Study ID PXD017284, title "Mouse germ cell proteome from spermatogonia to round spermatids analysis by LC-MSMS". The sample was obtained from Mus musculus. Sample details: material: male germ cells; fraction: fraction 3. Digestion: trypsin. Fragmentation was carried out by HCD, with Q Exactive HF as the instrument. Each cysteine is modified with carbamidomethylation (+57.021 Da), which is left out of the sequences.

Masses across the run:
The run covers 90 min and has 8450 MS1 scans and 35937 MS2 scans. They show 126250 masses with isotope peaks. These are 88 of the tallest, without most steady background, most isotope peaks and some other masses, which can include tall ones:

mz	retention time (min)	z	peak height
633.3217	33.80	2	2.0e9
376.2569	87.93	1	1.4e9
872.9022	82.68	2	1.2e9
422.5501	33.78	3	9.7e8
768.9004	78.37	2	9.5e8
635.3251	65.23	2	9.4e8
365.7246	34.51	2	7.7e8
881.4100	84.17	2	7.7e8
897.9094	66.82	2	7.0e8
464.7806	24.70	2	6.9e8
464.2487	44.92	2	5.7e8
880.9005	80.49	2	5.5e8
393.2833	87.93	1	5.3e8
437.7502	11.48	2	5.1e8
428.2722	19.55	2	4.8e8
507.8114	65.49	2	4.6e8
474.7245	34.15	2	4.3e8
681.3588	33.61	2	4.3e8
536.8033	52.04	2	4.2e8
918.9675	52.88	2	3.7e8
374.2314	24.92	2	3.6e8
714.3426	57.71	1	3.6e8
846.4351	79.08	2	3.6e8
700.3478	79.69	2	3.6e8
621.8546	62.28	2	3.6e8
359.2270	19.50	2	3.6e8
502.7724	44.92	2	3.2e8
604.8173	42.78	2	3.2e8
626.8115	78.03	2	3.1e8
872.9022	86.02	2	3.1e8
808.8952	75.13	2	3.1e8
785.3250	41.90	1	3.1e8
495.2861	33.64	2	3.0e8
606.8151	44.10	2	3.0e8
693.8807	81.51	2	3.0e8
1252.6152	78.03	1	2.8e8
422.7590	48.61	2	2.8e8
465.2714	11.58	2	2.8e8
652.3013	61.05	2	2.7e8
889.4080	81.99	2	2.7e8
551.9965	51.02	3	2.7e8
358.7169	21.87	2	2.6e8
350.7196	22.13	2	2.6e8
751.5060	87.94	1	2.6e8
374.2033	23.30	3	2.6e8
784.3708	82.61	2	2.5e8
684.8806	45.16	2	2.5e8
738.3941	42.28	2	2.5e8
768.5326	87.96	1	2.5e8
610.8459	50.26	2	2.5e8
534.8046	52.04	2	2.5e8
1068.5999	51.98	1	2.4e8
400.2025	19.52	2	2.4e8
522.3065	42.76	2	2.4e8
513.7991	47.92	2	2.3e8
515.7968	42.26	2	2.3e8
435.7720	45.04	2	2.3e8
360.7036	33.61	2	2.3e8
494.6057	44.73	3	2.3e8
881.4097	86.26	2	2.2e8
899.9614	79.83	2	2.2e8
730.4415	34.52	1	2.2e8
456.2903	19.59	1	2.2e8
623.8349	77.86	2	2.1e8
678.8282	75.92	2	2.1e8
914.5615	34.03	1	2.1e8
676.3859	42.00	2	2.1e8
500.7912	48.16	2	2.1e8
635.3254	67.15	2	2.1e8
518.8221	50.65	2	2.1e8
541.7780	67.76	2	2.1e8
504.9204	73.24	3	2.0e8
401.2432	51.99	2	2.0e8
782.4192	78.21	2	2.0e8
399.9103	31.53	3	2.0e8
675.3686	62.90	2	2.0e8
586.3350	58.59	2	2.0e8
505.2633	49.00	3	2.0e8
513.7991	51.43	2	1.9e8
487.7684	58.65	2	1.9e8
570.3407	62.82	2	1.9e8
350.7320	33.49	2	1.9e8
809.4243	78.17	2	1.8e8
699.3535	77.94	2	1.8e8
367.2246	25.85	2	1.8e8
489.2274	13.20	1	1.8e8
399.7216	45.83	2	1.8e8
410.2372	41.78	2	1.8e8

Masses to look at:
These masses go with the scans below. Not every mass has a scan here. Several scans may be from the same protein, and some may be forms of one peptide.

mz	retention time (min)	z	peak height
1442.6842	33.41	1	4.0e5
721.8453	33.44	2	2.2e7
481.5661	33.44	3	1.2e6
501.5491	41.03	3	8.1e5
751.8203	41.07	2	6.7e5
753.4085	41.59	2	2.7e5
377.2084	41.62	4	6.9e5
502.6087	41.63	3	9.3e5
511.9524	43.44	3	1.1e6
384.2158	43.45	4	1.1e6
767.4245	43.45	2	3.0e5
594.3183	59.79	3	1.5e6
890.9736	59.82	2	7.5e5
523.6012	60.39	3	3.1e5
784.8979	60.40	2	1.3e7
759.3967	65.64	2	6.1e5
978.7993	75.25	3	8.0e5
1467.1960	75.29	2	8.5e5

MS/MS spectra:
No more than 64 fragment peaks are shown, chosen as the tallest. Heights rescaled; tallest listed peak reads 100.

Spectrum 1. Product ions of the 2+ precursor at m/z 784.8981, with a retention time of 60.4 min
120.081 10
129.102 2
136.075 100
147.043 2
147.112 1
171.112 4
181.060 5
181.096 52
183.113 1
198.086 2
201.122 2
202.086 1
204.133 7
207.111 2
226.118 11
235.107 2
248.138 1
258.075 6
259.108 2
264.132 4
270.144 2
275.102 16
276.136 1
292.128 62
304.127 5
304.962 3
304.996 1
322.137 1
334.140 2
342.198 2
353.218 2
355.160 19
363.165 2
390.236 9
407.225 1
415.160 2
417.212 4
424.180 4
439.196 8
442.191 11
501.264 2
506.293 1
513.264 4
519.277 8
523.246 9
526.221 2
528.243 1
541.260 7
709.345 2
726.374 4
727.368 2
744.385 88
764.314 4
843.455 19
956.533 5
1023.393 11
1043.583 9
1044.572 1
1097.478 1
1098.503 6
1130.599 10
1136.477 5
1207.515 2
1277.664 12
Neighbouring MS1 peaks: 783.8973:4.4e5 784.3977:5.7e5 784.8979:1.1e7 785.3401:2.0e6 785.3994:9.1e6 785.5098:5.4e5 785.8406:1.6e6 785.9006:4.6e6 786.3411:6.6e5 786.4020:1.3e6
What each peak is:
120.081 → immonium F
129.102 → y1-H2O
136.075 → immonium Y
147.112 → y1
183.113 → internal-SI-H2O
201.122 → internal-SI
204.133 → y2
207.111 → internal-FS-CO
226.118 → internal-PQ
235.107 → internal-FS
248.138 → internal-QF-CO
264.132 → a2
275.102 → b2-NH3
276.136 → internal-QF
292.128 → b2
304.127 → internal-FSS-H2O
322.137 → internal-FSS
355.160 → internal-PQE
363.165 → internal-QFS
390.236 → y4
439.196 → b3
442.191 → internal-PQES
501.264 → y5-H2O
519.277 → y5
526.221 → b4
541.260 → internal-PQESV
726.374 → y7-H2O
744.385 → y7
843.455 → y8
956.533 → y9
1130.599 → y11
1277.664 → y12
Best candidate: YQFSSIVPQESVGK (very high, 99%)

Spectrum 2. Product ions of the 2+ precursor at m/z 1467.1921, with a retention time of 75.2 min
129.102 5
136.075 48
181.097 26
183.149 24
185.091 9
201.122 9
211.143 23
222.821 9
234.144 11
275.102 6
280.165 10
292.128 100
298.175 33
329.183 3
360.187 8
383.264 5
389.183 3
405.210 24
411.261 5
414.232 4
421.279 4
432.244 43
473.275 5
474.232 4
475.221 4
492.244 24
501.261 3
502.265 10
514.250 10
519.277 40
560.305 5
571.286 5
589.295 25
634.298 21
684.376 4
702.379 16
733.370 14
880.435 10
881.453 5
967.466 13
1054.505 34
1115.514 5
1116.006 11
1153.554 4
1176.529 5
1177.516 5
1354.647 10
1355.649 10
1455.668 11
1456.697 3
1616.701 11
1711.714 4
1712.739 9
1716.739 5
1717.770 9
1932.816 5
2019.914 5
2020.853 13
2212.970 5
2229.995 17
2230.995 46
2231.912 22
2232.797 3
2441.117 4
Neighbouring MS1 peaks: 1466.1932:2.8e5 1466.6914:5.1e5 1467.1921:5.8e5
What each peak is:
129.102 → y1-H2O
136.075 → immonium Y
183.149 → internal-PI-CO
185.091 → internal-SP
201.122 → internal-IS
211.143 → internal-PI
234.144 → y2
275.102 → b2-NH3
280.165 → internal-ISP-H2O
292.128 → b2
298.175 → internal-ISP
329.183 → internal-QIS
405.210 → b3
411.261 → internal-ISPI
414.232 → y4-H2O
421.279 → internal-PIPL
432.244 → y4
474.232 → b4-H2O
475.221 → b4-NH3
492.244 → b4
501.261 → y5-H2O
502.265 → y5-H2O+i
514.250 → internal-PLSSE
519.277 → y5
571.286 → b5-H2O
589.295 → b5
634.298 → y6
684.376 → b6-H2O
702.379 → b6
733.370 → y7
880.435 → y8
967.466 → y9
1054.505 → y10
1116.006 → y21^2
1153.554 → y11
1355.649 → y13
1456.697 → y14
1616.701 → y15
1717.770 → y16
2020.853 → y19
2212.970 → y21-H2O
2230.995 → y21
2441.117 → y23
Best candidate: YQISPIPLSSETCTSN[Deamidated]VSSFVDSPTSK isolated at M+1 (high, 90%)

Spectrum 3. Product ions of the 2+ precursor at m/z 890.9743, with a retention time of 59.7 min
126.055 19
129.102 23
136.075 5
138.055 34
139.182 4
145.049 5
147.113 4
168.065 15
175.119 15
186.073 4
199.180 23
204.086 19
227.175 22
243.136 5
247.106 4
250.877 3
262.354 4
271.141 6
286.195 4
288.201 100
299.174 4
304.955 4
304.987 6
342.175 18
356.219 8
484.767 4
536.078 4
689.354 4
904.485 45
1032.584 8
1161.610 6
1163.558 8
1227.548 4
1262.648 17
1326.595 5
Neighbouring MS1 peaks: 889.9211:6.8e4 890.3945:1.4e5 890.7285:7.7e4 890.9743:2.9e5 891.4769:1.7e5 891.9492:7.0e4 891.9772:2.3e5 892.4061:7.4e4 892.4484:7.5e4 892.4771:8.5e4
What each peak is:
136.075 → immonium Y
175.119 → y1
199.180 → a2
227.175 → b2
243.136 → internal-LE
288.201 → y2
356.219 → b3
904.485 → y7
1032.584 → y8
1161.610 → y9
Best candidate: LLEYTEKPLYQN[Deamidated]LR (very high, 99%)

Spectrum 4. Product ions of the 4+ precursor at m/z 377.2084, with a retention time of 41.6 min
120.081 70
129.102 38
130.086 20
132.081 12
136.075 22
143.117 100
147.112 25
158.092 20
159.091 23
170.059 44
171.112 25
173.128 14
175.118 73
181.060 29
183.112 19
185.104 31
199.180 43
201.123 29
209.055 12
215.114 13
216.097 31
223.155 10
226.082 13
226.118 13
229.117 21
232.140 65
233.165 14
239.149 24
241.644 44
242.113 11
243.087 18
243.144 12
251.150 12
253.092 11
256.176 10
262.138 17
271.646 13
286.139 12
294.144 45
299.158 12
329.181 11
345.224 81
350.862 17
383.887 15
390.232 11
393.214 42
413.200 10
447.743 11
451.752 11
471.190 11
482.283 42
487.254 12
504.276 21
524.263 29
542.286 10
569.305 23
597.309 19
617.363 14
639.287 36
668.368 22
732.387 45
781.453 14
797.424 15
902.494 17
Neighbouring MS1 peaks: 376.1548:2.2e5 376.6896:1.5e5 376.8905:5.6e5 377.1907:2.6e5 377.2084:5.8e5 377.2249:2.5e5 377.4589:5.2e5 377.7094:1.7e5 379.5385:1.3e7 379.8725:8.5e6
What each peak is:
158.092 → y1-NH3
175.118 → y1
215.114 → y2-NH3
216.097 → a2
226.082 → b2-H2O
232.140 → y2
241.644 → y4^2
299.158 → y5^2
329.181 → a3
345.224 → y3
350.862 → y9^3
383.887 → y10^3
413.200 → internal-PSLD
447.743 → y8^2
482.283 → y4
597.309 → y5
797.424 → y7
Best candidate: ENLVRPSLDHLGR (very high, 99%)
Probable co-eluting peptide: IIGIDINKDK (3+), giving y1 147.112, y2 262.138, y3 390.232, y4 504.276, y5 617.363, y6 732.387, y8 902.494

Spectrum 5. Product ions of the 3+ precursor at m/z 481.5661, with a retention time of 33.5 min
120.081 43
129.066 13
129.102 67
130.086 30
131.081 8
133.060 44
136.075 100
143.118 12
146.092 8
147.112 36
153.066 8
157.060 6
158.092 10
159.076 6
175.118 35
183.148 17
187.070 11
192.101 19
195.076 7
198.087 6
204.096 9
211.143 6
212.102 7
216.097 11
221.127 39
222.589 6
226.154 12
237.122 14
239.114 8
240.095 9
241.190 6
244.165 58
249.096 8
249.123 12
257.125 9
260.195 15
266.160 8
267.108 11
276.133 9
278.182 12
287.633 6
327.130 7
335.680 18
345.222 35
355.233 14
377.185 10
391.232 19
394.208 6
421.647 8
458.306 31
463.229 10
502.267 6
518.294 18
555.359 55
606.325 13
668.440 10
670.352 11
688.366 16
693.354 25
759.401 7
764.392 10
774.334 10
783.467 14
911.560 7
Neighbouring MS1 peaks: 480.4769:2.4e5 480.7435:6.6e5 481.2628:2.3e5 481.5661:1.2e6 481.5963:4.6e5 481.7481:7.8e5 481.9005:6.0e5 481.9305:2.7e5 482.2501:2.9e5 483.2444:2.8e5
What each peak is:
120.081 → immonium F
129.102 → y1-H2O
130.086 → y1-NH3
147.112 → y1
221.127 → a2
226.154 → y2-H2O
244.165 → y2
249.123 → b2
377.185 → b3
391.232 → y3
502.267 → y4-NH3
606.325 → y5
693.354 → y6
764.392 → y7
Best candidate: TFQQSSASSQFPK (very high, 99%)

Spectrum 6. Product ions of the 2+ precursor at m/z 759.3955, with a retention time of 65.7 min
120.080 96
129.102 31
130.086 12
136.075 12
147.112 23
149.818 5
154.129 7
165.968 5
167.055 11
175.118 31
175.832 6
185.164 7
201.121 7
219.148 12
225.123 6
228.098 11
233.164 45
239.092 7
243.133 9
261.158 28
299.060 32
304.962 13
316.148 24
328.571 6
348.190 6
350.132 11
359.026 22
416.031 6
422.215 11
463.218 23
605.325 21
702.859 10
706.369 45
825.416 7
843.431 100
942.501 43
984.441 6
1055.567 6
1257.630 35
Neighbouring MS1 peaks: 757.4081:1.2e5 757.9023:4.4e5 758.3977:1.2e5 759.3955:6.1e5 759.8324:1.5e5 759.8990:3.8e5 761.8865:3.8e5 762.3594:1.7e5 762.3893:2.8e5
What each peak is:
120.080 → immonium F
175.118 → y1
201.121 → internal-SL
233.164 → a2
261.158 → b2
316.148 → internal-SDL
348.190 → b3
350.132 → internal-FSD
422.215 → y7^2
463.218 → b4
605.325 → y5
702.859 → y12^2
706.369 → y6
825.416 → y7-H2O
843.431 → y7
942.501 → y8
1055.567 → y9
1257.630 → y11
Best candidate: LFSDLVHTTESLR (very high, 99%)

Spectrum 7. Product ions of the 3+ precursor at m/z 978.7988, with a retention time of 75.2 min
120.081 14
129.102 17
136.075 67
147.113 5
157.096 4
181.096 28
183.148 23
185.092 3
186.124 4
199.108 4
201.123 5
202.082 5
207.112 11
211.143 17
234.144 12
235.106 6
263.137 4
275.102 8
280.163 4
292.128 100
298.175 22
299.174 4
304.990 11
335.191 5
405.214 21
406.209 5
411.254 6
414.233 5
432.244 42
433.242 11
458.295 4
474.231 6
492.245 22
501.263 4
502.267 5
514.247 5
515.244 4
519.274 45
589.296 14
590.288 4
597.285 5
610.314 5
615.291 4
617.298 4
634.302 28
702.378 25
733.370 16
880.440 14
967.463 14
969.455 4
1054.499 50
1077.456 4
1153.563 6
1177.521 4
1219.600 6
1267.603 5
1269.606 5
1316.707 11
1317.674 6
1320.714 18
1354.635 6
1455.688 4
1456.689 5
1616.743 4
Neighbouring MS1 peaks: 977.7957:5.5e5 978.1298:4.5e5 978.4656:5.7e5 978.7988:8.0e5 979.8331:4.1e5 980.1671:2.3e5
What each peak is:
120.081 → immonium F
129.102 → y1-H2O
136.075 → immonium Y
147.113 → y1
157.096 → internal-SP-CO
181.096 → internal-PT-H2O
183.148 → internal-PI-CO
185.092 → internal-SP
199.108 → internal-PT
201.123 → internal-IS
202.082 → internal-SN
207.112 → internal-SF-CO
211.143 → internal-PI
234.144 → y2
235.106 → internal-SF
275.102 → b2-NH3
280.163 → internal-ISP-H2O
292.128 → b2
298.175 → internal-ISP
335.191 → y3
405.214 → b3
414.233 → y4-H2O
432.244 → y4
474.231 → b4-H2O
492.245 → b4
501.263 → y5-H2O
502.267 → y5-H2O+i
514.247 → internal-PLSSE
519.274 → y5
589.296 → b5
634.302 → y6
702.378 → b6
733.370 → y7
880.440 → y8
967.463 → y9
1054.499 → y10
1153.563 → y11
1267.603 → y12
1354.635 → y13
1455.688 → y14
1456.689 → y14+i
Best candidate: YQISPIPLSSETCTSNVSSFVDSPTSK isolated at M+3 (very high, 99%)

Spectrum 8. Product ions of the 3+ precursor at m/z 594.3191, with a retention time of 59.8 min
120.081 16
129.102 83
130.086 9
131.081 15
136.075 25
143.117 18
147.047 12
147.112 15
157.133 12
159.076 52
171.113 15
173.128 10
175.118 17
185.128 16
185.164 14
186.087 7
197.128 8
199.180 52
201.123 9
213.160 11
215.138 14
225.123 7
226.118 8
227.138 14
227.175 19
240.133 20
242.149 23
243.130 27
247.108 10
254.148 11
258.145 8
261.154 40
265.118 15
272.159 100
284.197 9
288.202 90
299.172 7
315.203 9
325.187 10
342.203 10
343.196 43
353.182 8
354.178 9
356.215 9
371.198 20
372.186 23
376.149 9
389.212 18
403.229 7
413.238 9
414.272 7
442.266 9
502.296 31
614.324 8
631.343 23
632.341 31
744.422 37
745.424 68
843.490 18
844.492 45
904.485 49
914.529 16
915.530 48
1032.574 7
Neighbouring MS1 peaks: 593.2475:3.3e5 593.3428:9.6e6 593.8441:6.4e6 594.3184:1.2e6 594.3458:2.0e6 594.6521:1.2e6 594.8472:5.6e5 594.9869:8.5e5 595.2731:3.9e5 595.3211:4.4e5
The same neutral mass as scan 3, in a different charge state and at about the same time. Shared peaks include scan 3's b2, b3, y1, y2, y7 and y8.
What each peak is:
136.075 → immonium Y
175.118 → y1
199.180 → a2
227.175 → b2
288.202 → y2
356.215 → b3
403.229 → y3
904.485 → y7
1032.574 → y8
Best candidate: LLEYTEKPLYQN[Deamidated]LR (very high, 99%)

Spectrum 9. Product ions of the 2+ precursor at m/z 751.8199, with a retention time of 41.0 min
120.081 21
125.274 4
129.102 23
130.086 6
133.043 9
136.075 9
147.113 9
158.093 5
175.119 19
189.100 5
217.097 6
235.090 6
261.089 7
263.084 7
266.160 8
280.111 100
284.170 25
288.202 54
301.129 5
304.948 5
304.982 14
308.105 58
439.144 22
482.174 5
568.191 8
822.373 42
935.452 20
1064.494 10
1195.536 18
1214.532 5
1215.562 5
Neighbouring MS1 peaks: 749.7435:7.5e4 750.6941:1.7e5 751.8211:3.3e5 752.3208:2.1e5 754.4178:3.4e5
What each peak is:
120.081 → immonium F
129.102 → y1-H2O
130.086 → y1-NH3
133.043 → a1
136.075 → immonium Y
147.113 → y1
261.089 → internal-ME
266.160 → y2-H2O
280.111 → a2
284.170 → y2
301.129 → internal-YH
308.105 → b2
439.144 → b3
568.191 → b4
822.373 → y7
935.452 → y8
1064.494 → y9
1195.536 → y10
Best candidate: CFMEISNSSYHK (very high, 99%)

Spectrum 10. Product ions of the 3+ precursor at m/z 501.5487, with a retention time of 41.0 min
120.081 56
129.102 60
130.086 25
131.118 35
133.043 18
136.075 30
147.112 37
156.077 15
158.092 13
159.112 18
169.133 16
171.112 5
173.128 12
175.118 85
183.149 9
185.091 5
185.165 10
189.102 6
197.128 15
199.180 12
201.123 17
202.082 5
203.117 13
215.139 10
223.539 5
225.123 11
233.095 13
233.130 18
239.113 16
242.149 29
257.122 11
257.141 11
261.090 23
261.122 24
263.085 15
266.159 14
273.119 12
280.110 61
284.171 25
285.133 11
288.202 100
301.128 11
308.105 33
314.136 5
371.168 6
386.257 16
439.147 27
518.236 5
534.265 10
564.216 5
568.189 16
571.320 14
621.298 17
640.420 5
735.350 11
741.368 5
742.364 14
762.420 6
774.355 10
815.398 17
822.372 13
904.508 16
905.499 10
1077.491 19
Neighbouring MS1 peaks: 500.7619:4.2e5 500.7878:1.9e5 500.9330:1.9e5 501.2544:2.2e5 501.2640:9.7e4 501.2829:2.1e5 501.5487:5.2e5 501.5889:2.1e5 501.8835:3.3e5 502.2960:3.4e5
The same neutral mass as scan 9, at another charge and at about the same time. Shared peaks include scan 9's b2, b3, b4, y1, y2 and y7.
What each peak is:
120.081 → immonium F
129.102 → y1-H2O
130.086 → y1-NH3
133.043 → a1
136.075 → immonium Y
147.112 → y1
266.159 → y2-H2O
280.110 → a2
284.171 → y2
308.105 → b2
439.147 → b3
534.265 → y4
568.189 → b4
621.298 → y5
822.372 → y7
Best candidate: CFMEISNSSYHK (very high, 99%)

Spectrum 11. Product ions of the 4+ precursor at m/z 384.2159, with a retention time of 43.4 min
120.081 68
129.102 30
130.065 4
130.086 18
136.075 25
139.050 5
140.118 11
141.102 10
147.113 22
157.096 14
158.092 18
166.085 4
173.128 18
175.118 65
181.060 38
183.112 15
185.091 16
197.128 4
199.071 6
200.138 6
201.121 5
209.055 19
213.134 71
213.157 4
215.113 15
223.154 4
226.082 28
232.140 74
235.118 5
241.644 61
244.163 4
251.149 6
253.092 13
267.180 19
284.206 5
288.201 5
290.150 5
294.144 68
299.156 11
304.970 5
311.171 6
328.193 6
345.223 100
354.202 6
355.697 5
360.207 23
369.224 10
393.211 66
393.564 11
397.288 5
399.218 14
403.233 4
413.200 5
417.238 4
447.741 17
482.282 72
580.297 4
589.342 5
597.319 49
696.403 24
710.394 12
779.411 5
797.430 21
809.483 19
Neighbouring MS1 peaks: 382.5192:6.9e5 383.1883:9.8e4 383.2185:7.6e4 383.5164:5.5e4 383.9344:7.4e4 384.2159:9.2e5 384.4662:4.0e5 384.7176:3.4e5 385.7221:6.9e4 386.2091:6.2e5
Compared with scan 4, the neutral mass is about 28.03 Da heavier. Recurring here: scan 4's y1, y2, y3, y4, y4^2, y5^2, y7 and y8^2. Moved by the same mass, divided by the ion's charge: scan 4's y9^3 to 360.207.
What each peak is:
157.096 → internal-PS-CO
158.092 → y1-NH3
173.128 → internal-SL-CO
175.118 → y1
183.112 → internal-SL-H2O
185.091 → internal-PS
201.121 → internal-SL
213.157 → internal-LV
215.113 → y2-NH3
223.154 → internal-HL-CO
226.082 → b2-H2O
232.140 → y2
241.644 → y4^2
251.149 → internal-HL
253.092 → internal-DH
284.206 → internal-VR[Dimethyl]
290.150 → y5-H2O^2
299.156 → y5^2
328.193 → y3-NH3
345.223 → y3
355.697 → y6^2
360.207 → y9^3
369.224 → internal-R[Dimethyl]PS
397.288 → internal-LVR[Dimethyl]
399.218 → y7^2
413.200 → internal-PSLD
447.741 → y8^2
482.282 → y4
589.342 → y10^2
710.394 → y6
779.411 → y7-H2O
797.430 → y7
Best candidate: ENLVR[Dimethyl]PSLDHLGR (high, 85%) or none of these (very low, 15%)

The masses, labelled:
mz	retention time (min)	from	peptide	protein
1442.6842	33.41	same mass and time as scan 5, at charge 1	TFQQSSASSQFPK	Tex16
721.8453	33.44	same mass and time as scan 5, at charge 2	TFQQSSASSQFPK	Tex16
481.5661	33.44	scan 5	TFQQSSASSQFPK	Tex16
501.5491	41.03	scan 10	CFMEISNSSYHK	Tex16
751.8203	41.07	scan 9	CFMEISNSSYHK	Tex16
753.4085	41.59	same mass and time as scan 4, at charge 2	ENLVRPSLDHLGR	Scaf8
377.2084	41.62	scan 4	ENLVRPSLDHLGR	Scaf8
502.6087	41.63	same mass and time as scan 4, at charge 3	ENLVRPSLDHLGR	Scaf8
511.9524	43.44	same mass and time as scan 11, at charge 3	ENLVR[Dimethyl]PSLDHLGR	Scaf8
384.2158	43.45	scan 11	ENLVR[Dimethyl]PSLDHLGR	Scaf8
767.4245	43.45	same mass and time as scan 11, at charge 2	ENLVR[Dimethyl]PSLDHLGR	Scaf8
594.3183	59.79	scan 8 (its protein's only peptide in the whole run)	LLEYTEKPLYQN[Deamidated]LR	Vrk1 (rests on one peptide)
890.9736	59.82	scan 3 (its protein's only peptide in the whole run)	LLEYTEKPLYQN[Deamidated]LR	Vrk1 (rests on one peptide)
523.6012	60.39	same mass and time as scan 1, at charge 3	YQFSSIVPQESVGK	Tex16
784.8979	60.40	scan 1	YQFSSIVPQESVGK	Tex16
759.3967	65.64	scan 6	LFSDLVHTTESLR	Cep135
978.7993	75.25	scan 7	YQISPIPLSSETCTSNVSSFVDSPTSK isolated at M+3	Tex16
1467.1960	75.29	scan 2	YQISPIPLSSETCTSN[Deamidated]VSSFVDSPTSK isolated at M+1	Tex16

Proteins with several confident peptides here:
- Scans 1, 2, 5, 7, 9 and 10: 4 peptides of Testis expressed gene 16 (Tex16, F6Z198). These scans cover residues 383-395, 470-483, 692-718 and 746-757 of its 1435 residues.